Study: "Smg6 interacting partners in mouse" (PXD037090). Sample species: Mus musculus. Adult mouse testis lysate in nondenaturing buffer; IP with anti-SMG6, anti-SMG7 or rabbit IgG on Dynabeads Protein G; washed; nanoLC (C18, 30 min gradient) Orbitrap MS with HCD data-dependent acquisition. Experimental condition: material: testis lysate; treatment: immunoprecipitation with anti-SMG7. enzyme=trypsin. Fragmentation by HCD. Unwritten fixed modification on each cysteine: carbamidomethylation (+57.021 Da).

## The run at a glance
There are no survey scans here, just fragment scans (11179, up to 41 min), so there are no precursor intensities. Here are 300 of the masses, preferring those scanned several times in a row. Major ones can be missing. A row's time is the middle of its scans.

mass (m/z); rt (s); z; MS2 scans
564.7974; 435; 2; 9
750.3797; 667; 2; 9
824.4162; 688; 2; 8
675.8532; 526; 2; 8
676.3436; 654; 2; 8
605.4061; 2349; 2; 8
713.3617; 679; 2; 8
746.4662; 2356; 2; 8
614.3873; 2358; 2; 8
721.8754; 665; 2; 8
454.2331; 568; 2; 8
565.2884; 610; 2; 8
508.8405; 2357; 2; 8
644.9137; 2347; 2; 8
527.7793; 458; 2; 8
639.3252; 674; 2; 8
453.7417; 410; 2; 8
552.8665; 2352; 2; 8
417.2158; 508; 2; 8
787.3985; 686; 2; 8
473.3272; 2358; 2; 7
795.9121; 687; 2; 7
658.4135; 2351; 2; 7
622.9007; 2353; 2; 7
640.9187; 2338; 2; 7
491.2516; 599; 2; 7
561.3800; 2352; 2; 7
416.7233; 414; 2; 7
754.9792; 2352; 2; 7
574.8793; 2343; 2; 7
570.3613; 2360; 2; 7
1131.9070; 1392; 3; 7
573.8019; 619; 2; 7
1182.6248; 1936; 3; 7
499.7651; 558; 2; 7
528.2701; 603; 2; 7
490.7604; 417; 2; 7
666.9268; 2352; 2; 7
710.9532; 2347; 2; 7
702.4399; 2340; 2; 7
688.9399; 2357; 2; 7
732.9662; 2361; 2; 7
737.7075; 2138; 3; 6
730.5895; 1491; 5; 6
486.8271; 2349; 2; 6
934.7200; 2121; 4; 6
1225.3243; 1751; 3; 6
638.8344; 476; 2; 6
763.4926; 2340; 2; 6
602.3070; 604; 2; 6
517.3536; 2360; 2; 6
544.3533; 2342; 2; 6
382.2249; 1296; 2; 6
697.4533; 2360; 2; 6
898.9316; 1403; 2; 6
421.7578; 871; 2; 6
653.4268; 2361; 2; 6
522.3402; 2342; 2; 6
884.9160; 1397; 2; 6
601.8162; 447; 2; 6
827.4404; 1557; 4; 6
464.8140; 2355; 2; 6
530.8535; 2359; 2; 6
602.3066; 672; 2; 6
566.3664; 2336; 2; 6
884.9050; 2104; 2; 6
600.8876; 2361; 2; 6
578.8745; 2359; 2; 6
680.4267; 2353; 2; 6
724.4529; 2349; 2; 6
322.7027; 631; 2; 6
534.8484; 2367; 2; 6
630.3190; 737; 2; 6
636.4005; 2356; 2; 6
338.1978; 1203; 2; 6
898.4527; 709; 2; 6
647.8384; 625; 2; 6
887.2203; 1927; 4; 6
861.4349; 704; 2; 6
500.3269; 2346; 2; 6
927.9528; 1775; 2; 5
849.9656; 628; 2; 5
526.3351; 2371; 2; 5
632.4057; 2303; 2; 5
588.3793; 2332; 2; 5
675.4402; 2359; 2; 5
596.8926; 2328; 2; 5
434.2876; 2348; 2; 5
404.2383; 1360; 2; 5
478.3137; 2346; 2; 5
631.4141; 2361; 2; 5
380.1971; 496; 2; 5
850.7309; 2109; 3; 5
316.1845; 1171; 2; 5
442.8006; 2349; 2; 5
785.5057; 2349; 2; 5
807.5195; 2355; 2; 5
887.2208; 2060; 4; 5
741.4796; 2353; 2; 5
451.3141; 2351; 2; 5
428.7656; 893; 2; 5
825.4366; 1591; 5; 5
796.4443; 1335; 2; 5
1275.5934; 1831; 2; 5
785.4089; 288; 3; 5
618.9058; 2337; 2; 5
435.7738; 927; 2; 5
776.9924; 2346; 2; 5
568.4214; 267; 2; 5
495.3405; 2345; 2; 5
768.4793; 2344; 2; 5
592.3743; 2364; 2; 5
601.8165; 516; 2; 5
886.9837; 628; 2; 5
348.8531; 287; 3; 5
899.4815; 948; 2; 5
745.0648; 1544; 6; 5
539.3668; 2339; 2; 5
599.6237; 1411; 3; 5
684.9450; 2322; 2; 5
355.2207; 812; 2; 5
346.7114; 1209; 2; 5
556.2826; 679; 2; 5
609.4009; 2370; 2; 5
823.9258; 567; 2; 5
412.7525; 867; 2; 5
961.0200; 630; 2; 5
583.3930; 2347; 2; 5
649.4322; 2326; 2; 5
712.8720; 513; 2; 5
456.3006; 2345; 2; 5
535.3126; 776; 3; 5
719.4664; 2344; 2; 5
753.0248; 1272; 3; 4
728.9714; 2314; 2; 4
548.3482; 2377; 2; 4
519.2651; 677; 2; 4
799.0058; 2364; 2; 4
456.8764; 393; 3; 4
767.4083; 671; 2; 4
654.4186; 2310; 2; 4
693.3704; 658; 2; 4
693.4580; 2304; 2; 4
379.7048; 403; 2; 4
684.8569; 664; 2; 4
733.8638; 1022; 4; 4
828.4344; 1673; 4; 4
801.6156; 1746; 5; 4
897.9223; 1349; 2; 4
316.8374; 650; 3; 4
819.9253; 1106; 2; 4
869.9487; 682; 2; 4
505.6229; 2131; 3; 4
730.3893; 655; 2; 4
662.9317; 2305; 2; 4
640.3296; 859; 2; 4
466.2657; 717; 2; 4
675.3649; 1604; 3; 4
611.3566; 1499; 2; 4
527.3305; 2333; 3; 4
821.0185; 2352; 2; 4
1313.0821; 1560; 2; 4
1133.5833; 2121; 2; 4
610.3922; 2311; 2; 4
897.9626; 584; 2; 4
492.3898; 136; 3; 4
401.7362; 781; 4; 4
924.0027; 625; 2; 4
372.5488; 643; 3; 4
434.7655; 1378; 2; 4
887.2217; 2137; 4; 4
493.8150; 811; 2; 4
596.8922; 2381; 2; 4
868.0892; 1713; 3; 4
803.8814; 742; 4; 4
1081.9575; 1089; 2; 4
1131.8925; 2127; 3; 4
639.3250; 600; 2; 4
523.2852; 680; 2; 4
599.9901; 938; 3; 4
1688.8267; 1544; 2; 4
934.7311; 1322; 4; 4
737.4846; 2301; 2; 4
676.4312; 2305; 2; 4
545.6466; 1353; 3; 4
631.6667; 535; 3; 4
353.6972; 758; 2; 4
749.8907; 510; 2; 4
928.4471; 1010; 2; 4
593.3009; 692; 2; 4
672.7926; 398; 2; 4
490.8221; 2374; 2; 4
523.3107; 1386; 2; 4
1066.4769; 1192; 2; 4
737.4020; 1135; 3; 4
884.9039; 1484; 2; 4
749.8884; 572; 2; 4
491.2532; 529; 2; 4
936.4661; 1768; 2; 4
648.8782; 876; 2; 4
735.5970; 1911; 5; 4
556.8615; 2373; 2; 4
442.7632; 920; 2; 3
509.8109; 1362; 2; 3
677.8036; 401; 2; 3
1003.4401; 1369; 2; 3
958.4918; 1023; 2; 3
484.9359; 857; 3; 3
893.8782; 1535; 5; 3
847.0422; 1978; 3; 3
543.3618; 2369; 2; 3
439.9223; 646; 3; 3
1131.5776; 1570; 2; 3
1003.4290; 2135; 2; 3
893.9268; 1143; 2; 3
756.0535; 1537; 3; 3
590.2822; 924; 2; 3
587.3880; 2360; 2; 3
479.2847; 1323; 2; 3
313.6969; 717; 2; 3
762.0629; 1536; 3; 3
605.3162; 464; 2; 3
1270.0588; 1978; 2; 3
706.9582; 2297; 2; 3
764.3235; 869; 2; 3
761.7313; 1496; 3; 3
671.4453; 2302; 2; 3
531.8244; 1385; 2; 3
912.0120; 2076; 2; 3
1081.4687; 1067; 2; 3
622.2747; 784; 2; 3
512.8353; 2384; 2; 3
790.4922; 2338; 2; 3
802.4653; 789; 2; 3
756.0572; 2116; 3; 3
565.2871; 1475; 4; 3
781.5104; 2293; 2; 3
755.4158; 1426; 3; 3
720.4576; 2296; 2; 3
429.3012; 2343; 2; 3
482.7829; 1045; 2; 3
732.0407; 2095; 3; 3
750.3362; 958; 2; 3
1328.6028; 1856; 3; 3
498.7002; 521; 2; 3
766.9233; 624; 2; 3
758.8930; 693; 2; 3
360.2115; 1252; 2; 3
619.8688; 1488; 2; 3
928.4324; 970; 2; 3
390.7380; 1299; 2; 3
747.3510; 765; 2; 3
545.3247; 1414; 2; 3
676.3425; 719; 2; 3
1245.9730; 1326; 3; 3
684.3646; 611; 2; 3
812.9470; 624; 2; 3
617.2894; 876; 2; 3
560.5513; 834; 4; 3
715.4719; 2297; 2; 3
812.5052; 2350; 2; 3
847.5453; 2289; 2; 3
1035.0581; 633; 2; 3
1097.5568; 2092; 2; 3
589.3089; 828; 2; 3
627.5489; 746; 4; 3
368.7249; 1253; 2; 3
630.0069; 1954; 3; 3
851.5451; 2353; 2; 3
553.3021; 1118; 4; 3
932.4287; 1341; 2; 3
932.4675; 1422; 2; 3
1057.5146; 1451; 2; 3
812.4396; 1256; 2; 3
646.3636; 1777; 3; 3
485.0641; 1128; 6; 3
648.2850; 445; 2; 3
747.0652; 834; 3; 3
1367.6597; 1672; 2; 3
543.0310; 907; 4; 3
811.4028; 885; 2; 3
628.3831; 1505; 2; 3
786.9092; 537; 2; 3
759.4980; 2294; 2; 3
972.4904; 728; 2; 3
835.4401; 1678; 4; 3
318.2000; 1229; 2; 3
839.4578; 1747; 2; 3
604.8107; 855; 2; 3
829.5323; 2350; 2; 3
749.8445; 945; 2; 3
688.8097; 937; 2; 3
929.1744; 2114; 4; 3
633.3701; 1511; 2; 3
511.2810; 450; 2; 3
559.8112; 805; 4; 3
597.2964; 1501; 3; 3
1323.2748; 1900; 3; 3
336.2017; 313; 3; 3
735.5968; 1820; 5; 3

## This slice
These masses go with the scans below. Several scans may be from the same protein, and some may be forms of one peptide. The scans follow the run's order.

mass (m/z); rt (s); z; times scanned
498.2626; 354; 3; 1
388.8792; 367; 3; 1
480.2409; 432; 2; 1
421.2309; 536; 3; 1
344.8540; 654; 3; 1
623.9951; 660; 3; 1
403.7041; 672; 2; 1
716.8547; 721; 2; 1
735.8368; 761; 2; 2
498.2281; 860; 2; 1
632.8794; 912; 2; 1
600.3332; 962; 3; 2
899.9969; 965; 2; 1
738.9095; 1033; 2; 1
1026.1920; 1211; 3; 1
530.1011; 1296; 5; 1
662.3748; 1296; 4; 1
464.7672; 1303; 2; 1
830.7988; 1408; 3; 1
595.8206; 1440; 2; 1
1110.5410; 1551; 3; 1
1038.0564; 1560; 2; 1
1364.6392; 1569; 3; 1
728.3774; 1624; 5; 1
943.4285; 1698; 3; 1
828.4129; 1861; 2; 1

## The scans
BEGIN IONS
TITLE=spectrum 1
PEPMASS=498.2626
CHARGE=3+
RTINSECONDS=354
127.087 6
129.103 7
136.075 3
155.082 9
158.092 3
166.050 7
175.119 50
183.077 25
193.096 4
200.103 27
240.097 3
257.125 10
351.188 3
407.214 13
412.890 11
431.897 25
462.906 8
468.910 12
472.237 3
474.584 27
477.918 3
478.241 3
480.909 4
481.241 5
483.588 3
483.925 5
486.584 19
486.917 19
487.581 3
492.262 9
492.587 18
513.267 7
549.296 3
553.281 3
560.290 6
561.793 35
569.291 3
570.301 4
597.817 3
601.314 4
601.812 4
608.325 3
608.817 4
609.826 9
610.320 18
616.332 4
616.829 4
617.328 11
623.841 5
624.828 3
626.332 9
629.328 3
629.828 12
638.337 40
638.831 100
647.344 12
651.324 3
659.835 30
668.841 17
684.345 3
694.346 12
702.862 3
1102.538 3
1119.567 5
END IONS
Candidate sequences:
#1 AQGPPGRQPTRGDR - fair, 80%
#2 something else - speculative, 20%
Fragment assignments:
mz,ion
127.09,int. GP-CO
155.08,int. GP
158.09,y1-NH3
175.12,y1
183.08,b2-NH3
200.10,b2
240.10,b3-NH3
257.13,b3
351.19,y6^2
412.89,y11^3
431.90,y12^3
474.58,y13^3
492.26,prec-H2O^3
492.59,prec-NH3^3
513.27,y9-NH3^2
561.79,y10-NH3^2
570.30,y10^2
609.83,y11-H2O^2
610.32,y11-NH3^2
638.34,y12-H2O^2
638.83,y12-NH3^2
647.34,y12^2
651.32,b13-NH3^2
659.84,b13^2
684.35,y6-NH3
702.86,y13-NH3^2

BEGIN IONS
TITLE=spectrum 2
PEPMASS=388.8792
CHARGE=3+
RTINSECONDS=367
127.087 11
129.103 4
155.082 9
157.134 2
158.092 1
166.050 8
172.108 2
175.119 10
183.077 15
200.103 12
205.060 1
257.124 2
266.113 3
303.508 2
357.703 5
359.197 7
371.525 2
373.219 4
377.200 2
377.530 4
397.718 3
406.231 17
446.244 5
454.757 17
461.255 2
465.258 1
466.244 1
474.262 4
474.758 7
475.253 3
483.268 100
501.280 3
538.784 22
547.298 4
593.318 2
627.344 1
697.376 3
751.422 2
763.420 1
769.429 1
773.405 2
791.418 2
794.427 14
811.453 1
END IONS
Candidate sequences:
#1 AQGPPGRQPTR - firm, 99%
Fragment assignments:
mz,ion
127.09,int. GP-CO
155.08,int. GP
158.09,y1-NH3
172.11,a2
175.12,y1
183.08,b2-NH3
200.10,b2
257.12,b3
303.51,y8^3
357.70,y6^2
373.22,y3
397.72,y7-NH3^2
406.23,y7^2
446.24,y8-NH3^2
454.76,y8^2
474.26,y9-H2O^2
474.76,y9-NH3^2
483.27,y9^2
501.28,y4
538.78,y10-NH3^2
547.30,y10^2
697.38,y6-NH3
794.43,y7-NH3
811.45,y7

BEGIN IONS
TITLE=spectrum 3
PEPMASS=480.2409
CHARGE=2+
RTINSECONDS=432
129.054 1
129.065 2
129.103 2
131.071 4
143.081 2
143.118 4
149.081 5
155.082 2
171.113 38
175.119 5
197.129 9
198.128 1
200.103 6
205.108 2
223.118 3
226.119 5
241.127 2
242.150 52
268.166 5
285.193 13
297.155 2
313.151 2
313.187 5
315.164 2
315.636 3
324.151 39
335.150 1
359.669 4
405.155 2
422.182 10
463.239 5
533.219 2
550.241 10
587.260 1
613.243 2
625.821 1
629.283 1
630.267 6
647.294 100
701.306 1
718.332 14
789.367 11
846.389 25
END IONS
Candidate sequences:
#1 LGAAPQSCR - firm, 99%
Fragment assignments:
mz,ion
129.07,int. GA
143.08,int. AA
143.12,a2
171.11,b2
175.12,y1
200.10,int. GAA
226.12,int. PQ
242.15,b3
285.19,a4
297.16,int. APQ
313.15,int. PQS
313.19,b4
315.64,y5-NH3^2
324.15,y5^2
335.15,y2
359.67,y6^2
405.16,y3-NH3
422.18,y3
533.22,y4-NH3
550.24,y4
629.28,y5-H2O
630.27,y5-NH3
647.29,y5
701.31,y6-NH3
718.33,y6
789.37,y7
846.39,y8

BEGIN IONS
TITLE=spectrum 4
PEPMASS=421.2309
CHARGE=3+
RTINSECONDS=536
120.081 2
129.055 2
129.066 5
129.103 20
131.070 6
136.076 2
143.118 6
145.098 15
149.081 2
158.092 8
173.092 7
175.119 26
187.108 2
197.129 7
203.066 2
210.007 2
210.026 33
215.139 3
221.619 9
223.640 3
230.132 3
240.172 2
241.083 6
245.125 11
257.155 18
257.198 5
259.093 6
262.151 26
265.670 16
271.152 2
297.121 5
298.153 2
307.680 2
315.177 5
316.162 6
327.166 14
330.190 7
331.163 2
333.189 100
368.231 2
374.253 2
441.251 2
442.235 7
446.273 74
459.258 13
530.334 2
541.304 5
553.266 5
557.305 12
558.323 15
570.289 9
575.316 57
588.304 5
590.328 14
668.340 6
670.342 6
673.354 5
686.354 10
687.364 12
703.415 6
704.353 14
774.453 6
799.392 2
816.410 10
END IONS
Candidate sequences:
#1 KKSDVEELASR - firm, 99%
Fragment assignments:
mz,ion
129.10,b2^2
158.09,y1-NH3
175.12,y1
203.07,int. SD
221.62,b4-NH3^2
223.64,y4^2
230.13,b4^2
240.17,b2-NH3
241.08,int. EE-H2O
245.13,y2-NH3
257.20,b2
259.09,int. EE
262.15,y2
271.15,b5-NH3^2
315.18,y3-H2O
316.16,y3-NH3
331.16,int. KSD
333.19,y3
441.25,b4-H2O
446.27,y4
459.26,b4
530.33,a5
541.30,b5-NH3
557.31,y5-H2O
558.32,b5
575.32,y5
670.34,b6-NH3
686.35,y6-H2O
687.36,b6
704.35,y6
799.39,b7-NH3
816.41,b7

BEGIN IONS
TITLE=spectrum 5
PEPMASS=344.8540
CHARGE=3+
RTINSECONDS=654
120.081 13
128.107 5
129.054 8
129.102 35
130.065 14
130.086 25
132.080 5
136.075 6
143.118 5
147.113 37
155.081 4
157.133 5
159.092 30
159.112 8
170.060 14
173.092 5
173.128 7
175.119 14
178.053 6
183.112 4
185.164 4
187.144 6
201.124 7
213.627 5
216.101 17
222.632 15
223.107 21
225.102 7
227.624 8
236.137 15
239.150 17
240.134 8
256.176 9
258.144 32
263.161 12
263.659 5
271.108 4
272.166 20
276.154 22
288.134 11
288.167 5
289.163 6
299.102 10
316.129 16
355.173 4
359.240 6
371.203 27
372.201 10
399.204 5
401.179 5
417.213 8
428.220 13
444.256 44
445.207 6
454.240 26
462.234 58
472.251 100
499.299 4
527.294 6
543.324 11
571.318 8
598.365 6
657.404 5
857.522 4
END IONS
Candidate sequences:
#1 VRDTVWEK - firm, 99%
Fragment assignments:
mz,ion
120.08,b2-NH3^2
129.10,y1-H2O
130.09,y1-NH3
147.11,y1
159.09,immonium W
173.13,int. TV-CO
183.11,int. TV-H2O
201.12,int. TV
223.11,y3-NH3^2
227.62,b4-H2O^2
239.15,b2-NH3
256.18,b2
258.14,y2-H2O
276.15,y2
288.13,int. WE-CO
316.13,int. WE
371.20,b3
444.26,a4
445.21,y3-NH3
454.24,b4-H2O
462.23,y3
472.25,b4
543.32,a5
571.32,b5

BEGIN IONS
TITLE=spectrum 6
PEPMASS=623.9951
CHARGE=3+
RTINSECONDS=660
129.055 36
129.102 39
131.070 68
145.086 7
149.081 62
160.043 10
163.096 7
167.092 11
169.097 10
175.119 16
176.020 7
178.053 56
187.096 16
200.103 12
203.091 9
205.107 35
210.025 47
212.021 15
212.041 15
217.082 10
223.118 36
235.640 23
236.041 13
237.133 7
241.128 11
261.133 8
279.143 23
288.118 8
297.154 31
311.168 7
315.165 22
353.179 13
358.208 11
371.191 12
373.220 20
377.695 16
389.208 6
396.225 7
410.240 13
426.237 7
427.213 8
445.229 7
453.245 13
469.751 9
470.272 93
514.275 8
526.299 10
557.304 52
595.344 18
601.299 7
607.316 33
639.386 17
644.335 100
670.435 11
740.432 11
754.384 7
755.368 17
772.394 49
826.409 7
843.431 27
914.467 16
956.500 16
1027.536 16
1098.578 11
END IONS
Candidate sequences:
#1 AKGTPALTSEAAQSSPPTR - firm, 99%
Fragment assignments:
mz,ion
169.10,int. PA
175.12,y1
200.10,int. AQ
217.08,int. SE
235.64,y4^2
288.12,int. SEA
358.21,b4
373.22,y3
377.70,y7-H2O^2
453.25,y4-NH3
469.75,b10-H2O^2
470.27,y4
514.28,b11^2
526.30,b6
557.30,y5
639.39,b7
644.34,y6
740.43,b8
754.38,y7-H2O
755.37,y7-NH3
772.39,y7
826.41,y8-NH3
843.43,y8
914.47,y9
956.50,b10
1027.54,b11
1098.58,b12

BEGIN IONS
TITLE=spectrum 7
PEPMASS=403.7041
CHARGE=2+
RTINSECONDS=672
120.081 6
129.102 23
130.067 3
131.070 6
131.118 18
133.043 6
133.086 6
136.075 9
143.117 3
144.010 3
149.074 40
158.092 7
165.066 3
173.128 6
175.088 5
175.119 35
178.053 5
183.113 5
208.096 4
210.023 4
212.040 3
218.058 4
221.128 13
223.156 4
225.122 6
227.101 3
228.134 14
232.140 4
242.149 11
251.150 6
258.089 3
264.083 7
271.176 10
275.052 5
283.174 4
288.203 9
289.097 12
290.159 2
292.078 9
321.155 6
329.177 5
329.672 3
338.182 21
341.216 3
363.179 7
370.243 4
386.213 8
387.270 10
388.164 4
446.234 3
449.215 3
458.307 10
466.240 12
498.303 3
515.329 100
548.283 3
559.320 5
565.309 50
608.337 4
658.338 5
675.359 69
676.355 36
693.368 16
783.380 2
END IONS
Candidate sequences:
#1 MCGAVLR - firm, 99%
Fragment assignments:
mz,ion
133.04,immonium C(cam)
158.09,y1-NH3
175.12,y1
218.06,int. CG
228.13,int. GAV
264.08,a2
271.18,y2-NH3
288.20,y2
289.10,int. CGA
292.08,b2
329.67,y6-NH3^2
338.18,y6^2
341.22,int. GAVL
370.24,y3-NH3
387.27,y3
388.16,int. CGAV
458.31,y4
498.30,y5-NH3
515.33,y5
658.34,y6-NH3
675.36,y6

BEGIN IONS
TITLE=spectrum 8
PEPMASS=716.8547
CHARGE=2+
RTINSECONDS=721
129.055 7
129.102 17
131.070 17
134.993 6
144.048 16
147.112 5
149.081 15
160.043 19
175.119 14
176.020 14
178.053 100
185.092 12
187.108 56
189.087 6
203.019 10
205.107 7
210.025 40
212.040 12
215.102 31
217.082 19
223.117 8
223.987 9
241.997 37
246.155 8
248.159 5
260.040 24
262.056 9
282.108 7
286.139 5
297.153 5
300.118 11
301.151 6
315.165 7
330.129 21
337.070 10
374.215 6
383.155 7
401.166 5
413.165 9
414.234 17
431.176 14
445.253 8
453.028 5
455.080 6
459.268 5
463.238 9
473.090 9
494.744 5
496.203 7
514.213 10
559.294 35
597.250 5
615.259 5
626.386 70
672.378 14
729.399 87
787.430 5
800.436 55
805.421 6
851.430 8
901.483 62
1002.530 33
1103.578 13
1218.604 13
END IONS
Candidate sequences:
#1 DVDTTTAGINAQAR - firm, 99%
Fragment assignments:
mz,ion
175.12,y1
187.11,a2
189.09,int. DT-CO
215.10,b2
217.08,int. DT
246.16,y2
330.13,b3
374.22,y3
413.17,b4-H2O
431.18,b4
445.25,y4
514.21,b5-H2O
559.29,y5
615.26,b6-H2O
672.38,y6
729.40,y7
800.44,y8
901.48,y9
1002.53,y10
1103.58,y11
1218.60,y12

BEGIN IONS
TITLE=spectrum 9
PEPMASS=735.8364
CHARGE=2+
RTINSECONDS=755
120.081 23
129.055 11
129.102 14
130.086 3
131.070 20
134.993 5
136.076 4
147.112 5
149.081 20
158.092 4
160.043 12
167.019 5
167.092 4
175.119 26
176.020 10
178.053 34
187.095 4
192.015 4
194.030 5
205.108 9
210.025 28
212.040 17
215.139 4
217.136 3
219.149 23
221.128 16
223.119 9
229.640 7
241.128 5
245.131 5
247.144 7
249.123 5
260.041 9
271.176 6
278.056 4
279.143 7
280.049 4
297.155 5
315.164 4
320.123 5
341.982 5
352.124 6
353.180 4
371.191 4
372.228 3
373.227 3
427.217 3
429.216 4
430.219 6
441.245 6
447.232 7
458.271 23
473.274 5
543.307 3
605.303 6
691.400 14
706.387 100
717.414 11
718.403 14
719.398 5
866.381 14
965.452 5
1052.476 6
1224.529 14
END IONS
Candidate sequences:
#1 VFGDSVCTGTHYK - firm, 99%
Fragment assignments:
mz,ion
120.08,immonium F
129.10,y1-H2O
130.09,y1-NH3
136.08,immonium Y
147.11,y1
219.15,a2
247.14,b2
447.23,y3
605.30,b6
866.38,b8
965.45,y8
1052.48,y9
1224.53,y11

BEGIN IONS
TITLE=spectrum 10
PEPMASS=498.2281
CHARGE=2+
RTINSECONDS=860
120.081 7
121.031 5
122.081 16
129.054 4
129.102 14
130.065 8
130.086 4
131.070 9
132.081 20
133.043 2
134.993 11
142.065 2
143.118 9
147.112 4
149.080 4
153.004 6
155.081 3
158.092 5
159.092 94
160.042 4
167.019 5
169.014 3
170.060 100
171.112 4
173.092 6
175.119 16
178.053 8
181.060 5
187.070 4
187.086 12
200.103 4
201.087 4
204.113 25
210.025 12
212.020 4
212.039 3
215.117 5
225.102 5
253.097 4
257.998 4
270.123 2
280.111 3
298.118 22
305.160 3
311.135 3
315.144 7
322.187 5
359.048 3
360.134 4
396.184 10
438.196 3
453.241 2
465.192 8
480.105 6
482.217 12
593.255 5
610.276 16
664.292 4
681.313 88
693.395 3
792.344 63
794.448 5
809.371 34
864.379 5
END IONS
Candidate sequences:
#1 WQAQCFR - firm, 99%
Fragment assignments:
mz,ion
120.08,immonium F
133.04,immonium C(cam)
158.09,y1-NH3
159.09,immonium W
175.12,y1
200.10,int. QA
298.12,b2-NH3
305.16,y2-NH3
315.14,b2
322.19,y2
360.13,int. AQC
465.19,y3-NH3
482.22,y3
610.28,y4
664.29,y5-NH3
681.31,y5
792.34,y6-NH3
809.37,y6

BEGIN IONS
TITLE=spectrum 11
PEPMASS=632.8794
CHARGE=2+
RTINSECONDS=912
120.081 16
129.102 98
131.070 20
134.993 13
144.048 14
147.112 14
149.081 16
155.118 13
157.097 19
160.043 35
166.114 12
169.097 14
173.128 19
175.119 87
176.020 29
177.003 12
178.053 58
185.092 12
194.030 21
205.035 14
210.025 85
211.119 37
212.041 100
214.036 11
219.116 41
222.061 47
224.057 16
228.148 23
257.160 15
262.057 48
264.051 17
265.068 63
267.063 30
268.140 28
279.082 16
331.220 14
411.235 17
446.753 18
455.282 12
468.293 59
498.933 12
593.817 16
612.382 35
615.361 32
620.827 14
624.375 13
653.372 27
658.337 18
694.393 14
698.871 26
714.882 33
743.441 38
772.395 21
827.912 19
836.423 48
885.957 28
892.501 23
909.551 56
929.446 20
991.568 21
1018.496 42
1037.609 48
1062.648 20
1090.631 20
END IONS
Candidate sequences:
#1 ARGAPSLPAAVVR - firm, 99%
Fragment assignments:
mz,ion
175.12,y1
211.12,b2-NH3
228.15,b2
257.16,y2-NH3
268.14,b3-NH3
411.24,b9^2
446.75,b10^2
455.28,y9^2
612.38,y6
653.37,b7
892.50,b10
909.55,y9
991.57,b11
1037.61,y11
1062.65,a12
1090.63,b12

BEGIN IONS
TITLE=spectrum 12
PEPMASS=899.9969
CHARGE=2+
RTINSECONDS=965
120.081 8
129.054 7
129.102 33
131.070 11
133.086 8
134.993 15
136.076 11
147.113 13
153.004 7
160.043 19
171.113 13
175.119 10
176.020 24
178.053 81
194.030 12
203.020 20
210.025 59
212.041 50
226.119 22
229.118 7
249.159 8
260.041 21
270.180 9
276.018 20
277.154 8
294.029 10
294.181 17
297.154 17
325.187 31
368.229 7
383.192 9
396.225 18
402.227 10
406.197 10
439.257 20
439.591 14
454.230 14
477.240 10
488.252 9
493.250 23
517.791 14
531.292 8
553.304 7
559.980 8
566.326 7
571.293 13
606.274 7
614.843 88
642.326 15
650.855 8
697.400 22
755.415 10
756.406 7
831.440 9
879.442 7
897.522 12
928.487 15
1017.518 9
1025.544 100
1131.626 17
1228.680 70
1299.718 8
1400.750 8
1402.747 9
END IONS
Candidate sequences:
#1 VAVETAPPHSLPVTGAPR - firm, 99%
Fragment assignments:
mz,ion
171.11,b2
175.12,y1
226.12,int. GAP
270.18,b3
517.79,y10^2
614.84,y12^2
697.40,y7
756.41,y15-H2O^2
897.52,y9
1131.63,y11
1228.68,y12
1299.72,y13
Apparently also in the isolation window: APQVYTIPPPKEQMAK, 2+, precursor 899.48. Ions: y1 147.11, b3 297.15, b4 396.23, y7 831.44, y8 928.49, y9 1025.54, y12 1402.75

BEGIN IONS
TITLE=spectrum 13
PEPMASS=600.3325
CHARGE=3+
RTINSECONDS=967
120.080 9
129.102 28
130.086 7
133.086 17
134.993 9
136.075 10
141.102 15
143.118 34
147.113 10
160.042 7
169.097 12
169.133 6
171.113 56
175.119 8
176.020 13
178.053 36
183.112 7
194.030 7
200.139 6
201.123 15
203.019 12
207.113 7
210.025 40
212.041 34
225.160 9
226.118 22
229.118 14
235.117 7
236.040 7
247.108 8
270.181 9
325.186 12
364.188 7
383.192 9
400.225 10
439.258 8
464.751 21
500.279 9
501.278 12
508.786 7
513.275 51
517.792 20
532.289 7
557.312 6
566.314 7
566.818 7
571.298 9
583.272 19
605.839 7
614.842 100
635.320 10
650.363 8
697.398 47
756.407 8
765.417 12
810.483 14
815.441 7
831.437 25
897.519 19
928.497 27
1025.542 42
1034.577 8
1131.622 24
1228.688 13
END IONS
The same neutral mass as scan 12, at another charge and at about the same time. The peaks in common include that scan's b3, y1, y7, y9, y10^2, y11, y12 and y12^2.
Candidate sequences:
#1 VAVETAPPHSLPVTGAPR - firm, 99%
Fragment assignments:
mz,ion
141.10,int. AP-CO
143.12,a2
169.10,int. AP
171.11,b2
175.12,y1
183.11,int. SL-H2O
201.12,int. SL
226.12,int. GAP
229.12,int. VE
235.12,int. PH
270.18,b3
400.23,y4
500.28,b5
501.28,y5
508.79,y10-H2O^2
517.79,y10^2
532.29,int. PPHSL
557.31,y11-H2O^2
566.31,y11^2
566.82,y11^2 M+1
571.30,b6
605.84,y12-H2O^2
614.84,y12^2
650.36,y13^2
697.40,y7
756.41,y15-H2O^2
765.42,b8
810.48,y8
897.52,y9
1034.58,y10
1131.62,y11
1228.69,y12

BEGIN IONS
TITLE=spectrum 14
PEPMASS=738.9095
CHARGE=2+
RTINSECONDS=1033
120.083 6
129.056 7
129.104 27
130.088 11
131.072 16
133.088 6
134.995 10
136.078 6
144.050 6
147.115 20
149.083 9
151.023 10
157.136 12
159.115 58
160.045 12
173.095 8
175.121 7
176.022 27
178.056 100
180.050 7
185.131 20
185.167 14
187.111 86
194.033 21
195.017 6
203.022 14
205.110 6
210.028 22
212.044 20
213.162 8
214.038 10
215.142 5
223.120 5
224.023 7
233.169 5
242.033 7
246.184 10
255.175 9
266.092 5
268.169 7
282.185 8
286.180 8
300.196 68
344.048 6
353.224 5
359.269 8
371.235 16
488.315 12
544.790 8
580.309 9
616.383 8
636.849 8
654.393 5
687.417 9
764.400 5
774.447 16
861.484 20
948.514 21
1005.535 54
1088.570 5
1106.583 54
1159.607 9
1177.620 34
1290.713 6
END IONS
Candidate sequences:
#1 SVLATGSSSAQELVK - good, 90%
Fragment assignments:
mz,ion
129.10,y1-H2O
130.09,y1-NH3
147.12,y1
157.14,int. LA-CO
159.12,a2
173.10,int. AT
185.13,int. LA
185.17,int. VL-CO
187.11,b2
213.16,int. VL
246.18,y2
268.17,int. LAT-H2O
282.19,b3-H2O
286.18,int. LAT
300.20,b3
353.22,b4-H2O
359.27,y3
371.24,b4
488.32,y4
544.79,y11-H2O^2
580.31,y12-H2O^2
616.38,y5
636.85,y13-H2O^2
687.42,y6
774.45,y7
861.48,y8
948.51,y9
1005.54,y10
1088.57,y11-H2O
1106.58,y11
1159.61,y12-H2O
1177.62,y12
1290.71,y13

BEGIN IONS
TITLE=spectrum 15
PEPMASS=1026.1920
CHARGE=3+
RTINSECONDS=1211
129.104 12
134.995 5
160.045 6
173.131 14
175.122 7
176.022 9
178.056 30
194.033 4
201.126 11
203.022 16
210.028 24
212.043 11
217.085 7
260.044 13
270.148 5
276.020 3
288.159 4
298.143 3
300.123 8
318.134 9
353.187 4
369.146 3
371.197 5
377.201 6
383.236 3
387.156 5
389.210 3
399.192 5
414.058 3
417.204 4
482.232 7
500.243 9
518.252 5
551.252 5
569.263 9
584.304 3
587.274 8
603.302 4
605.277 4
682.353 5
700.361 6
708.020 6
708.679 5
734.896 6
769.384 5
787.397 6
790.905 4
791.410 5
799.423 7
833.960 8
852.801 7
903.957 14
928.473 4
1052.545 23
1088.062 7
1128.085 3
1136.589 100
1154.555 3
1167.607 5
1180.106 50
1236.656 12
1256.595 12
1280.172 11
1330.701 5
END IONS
Candidate sequences:
#1 TVSETSLSPAPSLPEAAQRPEEPVPEAMR - good, 90%
Fragment assignments:
mz,ion
173.13,a2
175.12,y1
201.13,b2
217.09,int. SE
270.15,b3-H2O
288.16,b3
298.14,int. PEA
300.12,int. SET-H2O
318.13,int. SET
353.19,int. SPAP
377.20,y3
389.21,a4
399.19,b4-H2O
417.20,b4
500.24,b5-H2O
518.25,b5
587.27,b6-H2O
603.30,y5
700.36,b7-H2O
787.40,b8-H2O
790.91,y14^2
791.41,y14^2 M+1
799.42,y7
903.96,y16^2
928.47,y8
1052.55,y19^2
1088.06,y20^2
1128.09,y21-NH3^2
1136.59,y21^2
1154.56,y10
1180.11,y22^2
1236.66,y23^2
1280.17,y24^2
1330.70,y25^2

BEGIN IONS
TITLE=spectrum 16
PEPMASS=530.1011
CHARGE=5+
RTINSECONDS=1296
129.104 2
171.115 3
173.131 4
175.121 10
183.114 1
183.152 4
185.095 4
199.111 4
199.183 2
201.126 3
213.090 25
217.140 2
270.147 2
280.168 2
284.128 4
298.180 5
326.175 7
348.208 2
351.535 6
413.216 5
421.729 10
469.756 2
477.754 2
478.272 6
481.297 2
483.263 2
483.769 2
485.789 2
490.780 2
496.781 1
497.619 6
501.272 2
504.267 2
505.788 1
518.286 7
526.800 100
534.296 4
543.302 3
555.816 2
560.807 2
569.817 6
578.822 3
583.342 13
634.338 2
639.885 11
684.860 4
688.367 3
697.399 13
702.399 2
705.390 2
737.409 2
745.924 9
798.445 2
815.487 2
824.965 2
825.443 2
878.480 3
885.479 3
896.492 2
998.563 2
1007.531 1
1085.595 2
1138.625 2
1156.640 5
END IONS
Candidate sequences:
#1 TPSSKPSISLSAPDILPLHCTIRR - good, 90%
Fragment assignments:
mz,ion
171.12,a2
173.13,int. SI-CO
175.12,y1
183.11,int. SI-H2O
185.10,int. PS
199.11,b2
201.13,int. SI
213.09,int. PD
280.17,int. PSI-H2O
284.13,int. APD
298.18,int. PSI
326.18,int. PDI
348.21,int. PLH
351.54,y8^3
413.22,y6-NH3^2
421.73,y6^2
469.76,y7-NH3^2
478.27,y7^2
483.26,b5-H2O
490.78,b10-H2O^2
497.62,y12^3
501.27,b5
518.29,y8-NH3^2
526.80,y8^2
534.30,b11-H2O^2
543.30,b11^2
569.82,b12-H2O^2
578.82,b12^2
583.34,y9^2
639.89,y10^2
684.86,b14^2
688.37,y5-NH3
697.40,y11^2
705.39,y5
737.41,y12-NH3^2
745.92,y12^2
798.45,b8
824.97,y14^2
885.48,b9
998.56,b10
1085.60,b11
1138.63,b12-H2O
1156.64,b12

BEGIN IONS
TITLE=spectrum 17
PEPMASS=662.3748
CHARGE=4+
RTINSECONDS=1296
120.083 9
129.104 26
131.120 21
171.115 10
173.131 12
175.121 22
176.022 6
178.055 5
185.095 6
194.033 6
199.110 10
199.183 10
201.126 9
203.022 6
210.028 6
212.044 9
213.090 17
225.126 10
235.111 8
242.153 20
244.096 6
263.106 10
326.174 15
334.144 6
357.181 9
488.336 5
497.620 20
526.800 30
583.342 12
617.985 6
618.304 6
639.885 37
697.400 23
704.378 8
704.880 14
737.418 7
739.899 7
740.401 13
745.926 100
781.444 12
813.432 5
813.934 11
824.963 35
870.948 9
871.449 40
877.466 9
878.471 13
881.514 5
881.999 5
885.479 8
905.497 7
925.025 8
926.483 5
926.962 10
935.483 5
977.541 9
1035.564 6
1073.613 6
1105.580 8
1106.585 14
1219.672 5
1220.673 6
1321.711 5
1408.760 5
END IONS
Same neutral mass as scan 16, at another charge and at about the same time. Shared peaks include that scan's y1, y8^2, y9^2, y10^2, y11^2, y12^2, y12^3 and y14^2.
Candidate sequences:
#1 TPSSKPSISLSAPDILPLHCTIRR - good, 90%
Fragment assignments:
mz,ion
171.12,a2
173.13,int. SI-CO
175.12,y1
185.10,int. PS
199.11,b2
201.13,int. SI
213.09,int. PD
326.17,int. PDI
497.62,y12^3
526.80,y8^2
583.34,y9^2
639.89,y10^2
697.40,y11^2
737.42,y12-NH3^2
745.93,y12^2
781.44,y13^2
824.96,y14^2
885.48,b9
925.03,y16^2
1035.56,y8-NH3
1073.61,y19^2
Apparently also in the isolation window: LQDFASTIEVMEEGKKR, 3+, precursor 661.02. Ions: b2 242.15, b3 357.18, y4 488.34, y7 877.47, y9 1105.58

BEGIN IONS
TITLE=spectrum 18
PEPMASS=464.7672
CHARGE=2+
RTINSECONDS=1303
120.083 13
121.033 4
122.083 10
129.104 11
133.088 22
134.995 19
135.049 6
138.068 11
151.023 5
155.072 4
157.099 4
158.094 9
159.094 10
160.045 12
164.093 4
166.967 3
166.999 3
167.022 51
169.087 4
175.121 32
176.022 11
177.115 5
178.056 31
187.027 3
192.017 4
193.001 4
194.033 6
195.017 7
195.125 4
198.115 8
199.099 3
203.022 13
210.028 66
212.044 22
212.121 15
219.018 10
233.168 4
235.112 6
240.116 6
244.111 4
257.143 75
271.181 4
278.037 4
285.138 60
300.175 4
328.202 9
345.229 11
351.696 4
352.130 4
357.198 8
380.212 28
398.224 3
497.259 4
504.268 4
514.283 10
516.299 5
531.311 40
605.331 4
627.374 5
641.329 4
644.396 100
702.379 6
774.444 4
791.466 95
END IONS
Candidate sequences:
#1 HFLWGLR - good, 90%
Fragment assignments:
mz,ion
120.08,immonium F
158.09,y1-NH3
159.09,immonium W
175.12,y1
244.11,int. WG
257.14,a2
271.18,y2-NH3
285.14,b2
300.18,int. LW
328.20,y3-NH3
345.23,y3
357.20,int. LWG
380.21,b3-H2O
398.22,b3
504.27,int. FLWG
514.28,y4-NH3
531.31,y4
627.37,y5-NH3
641.33,b5
644.40,y5
774.44,y6-NH3
791.47,y6

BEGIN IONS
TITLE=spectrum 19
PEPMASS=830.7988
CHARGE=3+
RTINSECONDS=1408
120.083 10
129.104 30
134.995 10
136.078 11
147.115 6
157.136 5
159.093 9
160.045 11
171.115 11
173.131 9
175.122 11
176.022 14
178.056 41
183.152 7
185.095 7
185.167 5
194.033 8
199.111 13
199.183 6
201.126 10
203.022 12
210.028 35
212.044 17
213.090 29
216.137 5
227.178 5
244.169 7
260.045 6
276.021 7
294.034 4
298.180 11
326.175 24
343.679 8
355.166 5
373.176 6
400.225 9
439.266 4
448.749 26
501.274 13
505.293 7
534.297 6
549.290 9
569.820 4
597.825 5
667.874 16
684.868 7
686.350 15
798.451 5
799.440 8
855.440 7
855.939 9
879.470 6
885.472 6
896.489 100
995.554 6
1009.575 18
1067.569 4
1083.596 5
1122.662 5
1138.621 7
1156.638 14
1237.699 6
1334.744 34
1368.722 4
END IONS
Against scan 16, this peptide measures about 156.09 Da lighter. Shared peaks include scan 16's b2, b5, b8, b9, b12, b14^2 and y1. Shifted by that mass, divided by the ion's charge: scan 16's y5 to 549.29 (y4 here), y6^2 to 343.68 (y5^2 here), y7^2 to 400.23 (y6^2 here), y8^2 to 448.75 (y7^2 here), y9^2 to 505.29 (y8^2 here).
Candidate sequences:
#1 TPSSKPSISLSAPDILPLHCTIR - good, 90%
Fragment assignments:
mz,ion
171.12,a2
173.13,int. SI-CO
175.12,y1
185.10,int. PS
199.11,b2
199.18,int. IL-CO
201.13,int. SI
213.09,int. PD
216.14,int. SK
227.18,int. IL
298.18,int. PSI
326.18,int. PDI
343.68,y5^2
355.17,b4-H2O
373.18,b4
400.23,y6^2
448.75,y7^2
501.27,b5
505.29,y8^2
534.30,b11-H2O^2
549.29,y4
569.82,b12-H2O^2
667.87,y11^2
684.87,b14^2
686.35,y5
798.45,b8
799.44,y6
879.47,y7-NH3
885.47,b9
896.49,y7
995.55,y18^2
1009.58,y8
1122.66,y9
1138.62,b12-H2O
1156.64,b12
1237.70,y10
1334.74,y11
1368.72,b14

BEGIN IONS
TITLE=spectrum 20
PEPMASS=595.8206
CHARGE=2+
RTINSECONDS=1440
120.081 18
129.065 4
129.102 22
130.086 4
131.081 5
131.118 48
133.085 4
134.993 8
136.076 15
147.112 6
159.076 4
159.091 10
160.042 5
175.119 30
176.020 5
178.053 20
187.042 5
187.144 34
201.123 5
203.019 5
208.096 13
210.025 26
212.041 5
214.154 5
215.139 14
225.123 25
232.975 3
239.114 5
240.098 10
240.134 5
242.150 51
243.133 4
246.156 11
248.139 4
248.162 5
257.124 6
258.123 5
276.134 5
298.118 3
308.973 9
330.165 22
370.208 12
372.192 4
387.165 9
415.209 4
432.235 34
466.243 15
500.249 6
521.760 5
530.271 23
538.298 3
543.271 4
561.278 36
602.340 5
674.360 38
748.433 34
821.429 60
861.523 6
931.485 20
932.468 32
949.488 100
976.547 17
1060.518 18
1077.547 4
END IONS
Candidate sequences:
#1 LQQFLEWAR - firm, 99%
Fragment assignments:
mz,ion
120.08,immonium F
159.09,immonium W
175.12,y1
214.15,a2
215.14,int. LE-CO
225.12,b2-NH3
242.15,b2
243.13,int. LE
246.16,y2
248.14,int. QF-CO
257.12,int. QQ
258.12,int. WA
276.13,int. QF
370.21,b3
387.17,int. EWA
415.21,y3-NH3
432.24,y3
466.24,y7-H2O^2
500.25,b4-NH3
530.27,y8-H2O^2
543.27,y4-H2O
561.28,y4
674.36,y5
821.43,y6
931.49,y7-H2O
932.47,y7-NH3
949.49,y7
1060.52,y8-NH3
1077.55,y8

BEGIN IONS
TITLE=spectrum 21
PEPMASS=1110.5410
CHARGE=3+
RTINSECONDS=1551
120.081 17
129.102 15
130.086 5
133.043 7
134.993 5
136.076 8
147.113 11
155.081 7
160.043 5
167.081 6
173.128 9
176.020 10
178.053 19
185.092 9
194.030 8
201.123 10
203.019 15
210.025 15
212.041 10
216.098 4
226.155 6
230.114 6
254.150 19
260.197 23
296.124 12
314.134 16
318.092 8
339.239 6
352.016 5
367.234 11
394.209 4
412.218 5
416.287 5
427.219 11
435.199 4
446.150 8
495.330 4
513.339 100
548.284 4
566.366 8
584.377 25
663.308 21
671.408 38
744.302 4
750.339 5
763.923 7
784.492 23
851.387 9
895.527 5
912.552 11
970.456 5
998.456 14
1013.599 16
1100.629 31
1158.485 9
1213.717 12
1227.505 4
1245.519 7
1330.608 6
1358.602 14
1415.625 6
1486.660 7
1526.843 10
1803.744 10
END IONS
Candidate sequences:
#1 YRDLDSTFCSLGASDDPSELSTQLSAPGVLK - firm, 99%
Fragment assignments:
mz,ion
120.08,immonium F
129.10,y1-H2O
130.09,y1-NH3
133.04,immonium C(cam)
136.08,immonium Y
147.11,y1
155.08,int. PG
167.08,int. PS-H2O
173.13,int. SL-CO
185.09,int. PS
201.12,int. SL
216.10,int. GAS
230.11,int. TQ
254.15,int. PGV
260.20,y2
296.12,int. PSE-H2O
314.13,int. PSE
318.09,int. SDD
367.23,int. PGVL
416.29,y4
427.22,int. PSEL
435.20,b3
513.34,y5
548.28,b4
584.38,y6
663.31,b5
671.41,y7
750.34,b6
763.92,y15^2
784.49,y8
851.39,b7
895.53,y9-NH3
912.55,y9
970.46,a8
998.46,b8
1013.60,y10
1100.63,y11
1158.49,b9
1213.72,y12
1227.51,b10-H2O
1245.52,b10
1330.61,a11
1358.60,b11
1415.63,b12
1486.66,b13
1526.84,y15
1803.74,b16

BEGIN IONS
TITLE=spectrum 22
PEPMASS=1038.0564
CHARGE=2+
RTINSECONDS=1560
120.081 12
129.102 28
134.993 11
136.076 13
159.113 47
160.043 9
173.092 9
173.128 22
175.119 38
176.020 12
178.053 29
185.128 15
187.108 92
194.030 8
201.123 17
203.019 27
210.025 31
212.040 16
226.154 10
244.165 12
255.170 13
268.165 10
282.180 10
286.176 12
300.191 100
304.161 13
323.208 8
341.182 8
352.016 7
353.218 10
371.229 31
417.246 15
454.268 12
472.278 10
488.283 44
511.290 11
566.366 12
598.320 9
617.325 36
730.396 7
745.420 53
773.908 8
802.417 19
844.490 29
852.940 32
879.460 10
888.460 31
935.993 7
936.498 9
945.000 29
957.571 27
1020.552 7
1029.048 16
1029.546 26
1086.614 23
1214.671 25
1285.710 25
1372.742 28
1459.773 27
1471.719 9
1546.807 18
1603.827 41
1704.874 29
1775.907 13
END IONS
Against scan 14, the neutral mass is about 598.29 Da heavier. Recurring here: that scan's b2, b3 and b4. Moved by the same mass: scan 14's y1 to 745.42 (y6 here), y2 to 844.49 (y7 here), y3 to 957.57 (y8 here), y4 to 1086.61 (y9 here), y5 to 1214.67 (y10 here).
Candidate sequences:
#1 SVLATGSSSAQELVKEALER - firm, 99%
Fragment assignments:
mz,ion
159.11,a2
173.09,int. AT
175.12,y1
185.13,int. LA
187.11,b2
268.17,int. LAT-H2O
282.18,b3-H2O
286.18,int. LAT
300.19,b3
304.16,y2
353.22,b4-H2O
371.23,b4
417.25,y3
454.27,b5-H2O
472.28,b5
488.28,y4
511.29,b6-H2O
598.32,b7-H2O
617.33,y5
730.40,y13^2
745.42,y6
773.91,y14^2
802.42,y15^2
844.49,y7
852.94,y16^2
879.46,y17-H2O^2
888.46,y17^2
935.99,y18-H2O^2
936.50,y18-H2O^2 M+1
945.00,y18^2
957.57,y8
1029.05,prec-H2O^2
1029.55,prec-NH3^2
1086.61,y9
1214.67,y10
1285.71,y11
1372.74,y12
1459.77,y13
1546.81,y14
1603.83,y15
1704.87,y16
1775.91,y17

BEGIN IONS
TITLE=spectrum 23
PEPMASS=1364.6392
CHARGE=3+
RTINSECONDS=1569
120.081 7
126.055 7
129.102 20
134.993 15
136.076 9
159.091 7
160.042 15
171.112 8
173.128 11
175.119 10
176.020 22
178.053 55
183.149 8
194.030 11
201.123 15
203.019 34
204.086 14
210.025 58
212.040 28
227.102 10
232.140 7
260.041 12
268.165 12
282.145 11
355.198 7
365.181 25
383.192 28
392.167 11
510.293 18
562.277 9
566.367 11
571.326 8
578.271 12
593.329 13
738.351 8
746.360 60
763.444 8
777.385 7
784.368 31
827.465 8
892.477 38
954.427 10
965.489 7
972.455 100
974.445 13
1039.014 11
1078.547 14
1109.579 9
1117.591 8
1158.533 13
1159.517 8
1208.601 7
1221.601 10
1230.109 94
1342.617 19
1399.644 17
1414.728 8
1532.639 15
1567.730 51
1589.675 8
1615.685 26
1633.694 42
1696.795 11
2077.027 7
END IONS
Candidate sequences:
#1 GSQAGSLHTDSSCMLTPPSTPLGLEPAGPSWPEPSGLCGR - good, 90%
Fragment assignments:
mz,ion
159.09,immonium W
171.11,int. LG
173.13,int. SL-CO
175.12,y1
201.12,int. SL
227.10,int. EP
232.14,y2
268.17,int. PLG
282.15,int. PPS
355.20,int. PSGL
383.19,int. TPPS
392.17,y3
510.29,int. PLGLE
562.28,y5
593.33,int. PPSTPL
738.35,b8
746.36,y7
784.37,y15^2
954.43,b10
972.46,y9
1039.01,y20^2
1158.53,y10
1221.60,y24-NH3^2
1230.11,y24^2
1342.62,y12
1399.64,y13
1532.64,b15
1567.73,y15
1615.69,b16-H2O
1633.69,b16
2077.03,y20

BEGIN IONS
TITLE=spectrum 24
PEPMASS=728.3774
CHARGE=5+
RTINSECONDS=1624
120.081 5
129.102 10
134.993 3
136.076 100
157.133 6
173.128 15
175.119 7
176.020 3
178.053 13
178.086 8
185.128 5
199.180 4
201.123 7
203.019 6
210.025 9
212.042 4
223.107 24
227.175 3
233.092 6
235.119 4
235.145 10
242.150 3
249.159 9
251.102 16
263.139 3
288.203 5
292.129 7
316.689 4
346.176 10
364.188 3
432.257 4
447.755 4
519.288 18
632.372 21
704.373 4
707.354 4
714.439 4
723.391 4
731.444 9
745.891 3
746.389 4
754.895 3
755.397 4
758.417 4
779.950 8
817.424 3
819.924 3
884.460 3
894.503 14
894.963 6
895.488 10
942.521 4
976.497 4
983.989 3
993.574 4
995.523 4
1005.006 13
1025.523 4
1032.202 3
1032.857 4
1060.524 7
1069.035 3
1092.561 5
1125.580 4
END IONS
Candidate sequences:
#1 YSLYQCPHLLLLQGYSQQHDSLVYVLSKER - firm, 99%
Fragment assignments:
mz,ion
136.08,immonium Y
173.13,int. SL-CO
175.12,y1
199.18,int. LL-CO
201.12,int. SL
223.11,a2
227.18,int. LL
233.09,b2-H2O
235.12,int. PH
235.15,int. VY-CO
242.15,int. LQ
251.10,b2
263.14,int. VY
292.13,int. YQ
316.69,y5^2
346.18,b3-H2O
364.19,b3
432.26,y3
447.76,y7^2
519.29,y4
632.37,y5
723.39,y12^2
731.44,y6
894.50,y7
894.96,y15^2
976.50,y16^2
993.57,y8
1005.01,y17^2
1060.52,y18-NH3^2
1069.04,y18^2
1125.58,y19^2

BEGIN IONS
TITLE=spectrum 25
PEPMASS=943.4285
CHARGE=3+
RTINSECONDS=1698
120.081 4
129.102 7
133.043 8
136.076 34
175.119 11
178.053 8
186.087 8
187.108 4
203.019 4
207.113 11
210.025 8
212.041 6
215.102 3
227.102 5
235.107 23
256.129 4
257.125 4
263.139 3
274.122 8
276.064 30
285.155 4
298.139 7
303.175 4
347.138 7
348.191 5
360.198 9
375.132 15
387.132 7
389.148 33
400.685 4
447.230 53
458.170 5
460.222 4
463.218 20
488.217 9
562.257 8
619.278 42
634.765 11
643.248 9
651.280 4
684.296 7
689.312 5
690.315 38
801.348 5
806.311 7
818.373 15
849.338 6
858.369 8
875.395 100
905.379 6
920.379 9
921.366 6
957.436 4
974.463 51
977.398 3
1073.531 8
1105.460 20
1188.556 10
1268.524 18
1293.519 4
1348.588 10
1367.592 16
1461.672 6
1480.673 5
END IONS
Candidate sequences:
#1 YALDPECAGQYVLCDVVGQAGDSGQR - firm, 99%
Fragment assignments:
mz,ion
133.04,immonium C(cam)
136.08,immonium Y
175.12,y1
186.09,int. GQ
187.11,int. DV-CO
207.11,a2
215.10,int. DV
227.10,int. PE
235.11,b2
257.13,int. AGQ
263.14,int. YV
274.12,int. LC
276.06,int. CD
285.16,int. VGQ
303.18,y2
348.19,b3
360.20,y3
375.13,int. CDV
387.13,int. PEC
389.15,int. LCD
400.69,y8-H2O^2
447.23,y4
458.17,int. PECA
463.22,b4
488.22,int. VLCD
562.26,y5
619.28,y6
643.25,int. PECAGQ
689.31,b6
690.32,y7
801.35,y8-NH3
818.37,y8
849.34,b7
858.37,y9-NH3
875.40,y9
920.38,b8
957.44,y10-NH3
974.46,y10
977.40,b9
1073.53,y11
1105.46,b10
1188.56,y12
1268.52,b11
1348.59,y13
1367.59,b12
1461.67,y14
1480.67,b13

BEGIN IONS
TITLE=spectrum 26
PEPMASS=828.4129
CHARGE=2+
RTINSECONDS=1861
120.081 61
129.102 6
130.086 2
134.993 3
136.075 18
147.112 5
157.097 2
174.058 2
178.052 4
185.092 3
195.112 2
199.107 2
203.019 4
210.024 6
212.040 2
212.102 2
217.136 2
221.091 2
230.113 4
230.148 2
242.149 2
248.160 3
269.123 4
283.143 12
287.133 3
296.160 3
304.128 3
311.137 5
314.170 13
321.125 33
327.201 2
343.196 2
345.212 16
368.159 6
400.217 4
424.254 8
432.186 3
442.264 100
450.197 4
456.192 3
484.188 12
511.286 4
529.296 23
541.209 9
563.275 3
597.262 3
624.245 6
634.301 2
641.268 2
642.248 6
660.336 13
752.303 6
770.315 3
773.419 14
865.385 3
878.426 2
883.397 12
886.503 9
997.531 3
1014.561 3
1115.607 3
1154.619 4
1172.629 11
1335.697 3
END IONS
Candidate sequences:
#1 [+42.0106]-MFYGTQLIMSPPTK - firm, 99%
Fragment assignments:
mz,ion
120.08,immonium F
129.10,y1-H2O
130.09,y1-NH3
136.08,immonium Y
147.11,y1
157.10,int. SP-CO
174.06,b1
185.09,int. SP
195.11,int. PP
199.11,int. PT
212.10,int. TQ-H2O
221.09,int. YG
230.11,int. TQ
230.15,y2-H2O
242.15,int. QL
248.16,y2
269.12,int. GTQ-H2O
283.14,int. FY-CO
287.13,int. GTQ
296.16,int. PPT
311.14,int. FY
321.13,b2
327.20,y3-H2O
343.20,int. TQL
345.21,y3
368.16,int. FYG
400.22,int. GTQL
424.25,y4-H2O
442.26,y4
450.20,int. YGTQ
456.19,a3
484.19,b3
511.29,y5-H2O
529.30,y5
541.21,b4
624.25,b5-H2O
660.34,y6
752.30,b6-H2O
770.32,b6
773.42,y7
865.39,b7-H2O
883.40,b7
886.50,y8
997.53,y9-NH3
1014.56,y9
1115.61,y10
1154.62,y11-H2O
1172.63,y11
1335.70,y12

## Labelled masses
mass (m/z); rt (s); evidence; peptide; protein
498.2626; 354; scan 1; AQGPPGRQPTRGDR (uncertain); Radil, if the peptide is right
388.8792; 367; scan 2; AQGPPGRQPTR; Radil
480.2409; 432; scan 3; LGAAPQSCR; Radil
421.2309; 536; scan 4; KKSDVEELASR; Radil
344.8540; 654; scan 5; VRDTVWEK; Radil
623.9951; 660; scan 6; AKGTPALTSEAAQSSPPTR; Radil
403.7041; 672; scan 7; MCGAVLR; Radil
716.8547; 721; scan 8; DVDTTTAGINAQAR; Radil
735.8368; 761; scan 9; VFGDSVCTGTHYK; Radil
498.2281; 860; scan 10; WQAQCFR; Radil
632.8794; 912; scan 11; ARGAPSLPAAVVR; Radil
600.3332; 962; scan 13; VAVETAPPHSLPVTGAPR; Radil
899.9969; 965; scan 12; VAVETAPPHSLPVTGAPR; Radil
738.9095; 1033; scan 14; SVLATGSSSAQELVK; Radil
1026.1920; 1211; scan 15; TVSETSLSPAPSLPEAAQRPEEPVPEAMR; Radil
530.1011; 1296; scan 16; TPSSKPSISLSAPDILPLHCTIRR; Radil
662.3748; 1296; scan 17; TPSSKPSISLSAPDILPLHCTIRR; Radil
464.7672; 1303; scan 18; HFLWGLR; Radil
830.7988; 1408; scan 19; TPSSKPSISLSAPDILPLHCTIR; Radil
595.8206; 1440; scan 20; LQQFLEWAR; Radil
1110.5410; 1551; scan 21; YRDLDSTFCSLGASDDPSELSTQLSAPGVLK; Radil
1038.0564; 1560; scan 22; SVLATGSSSAQELVKEALER; Radil
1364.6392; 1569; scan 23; GSQAGSLHTDSSCMLTPPSTPLGLEPAGPSWPEPSGLCGR; Radil
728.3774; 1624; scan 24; YSLYQCPHLLLLQGYSQQHDSLVYVLSKER; Radil
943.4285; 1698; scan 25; YALDPECAGQYVLCDVVGQAGDSGQR; Radil
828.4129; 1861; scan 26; [+42.0106]-MFYGTQLIMSPPTK; Radil

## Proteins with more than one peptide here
- Scans 2, 3, 4, 5, 6, 7, 8, 9, 10, 11, 12, 13, 14, 15, 16, 17, 18, 19, 20, 21, 22, 23, 24, 25 and 26: 23 peptides of Ras-associating and dilute domain-containing protein (Radil, Q69Z89). These scans cover residues 30-43, 65-161, 190-214, 221-239, 243-301, 308-331, 401-429, 495-502, 702-710, 833-839, 881-909 and 914-953 of its 1099 residues. Scan 1 may belong here too.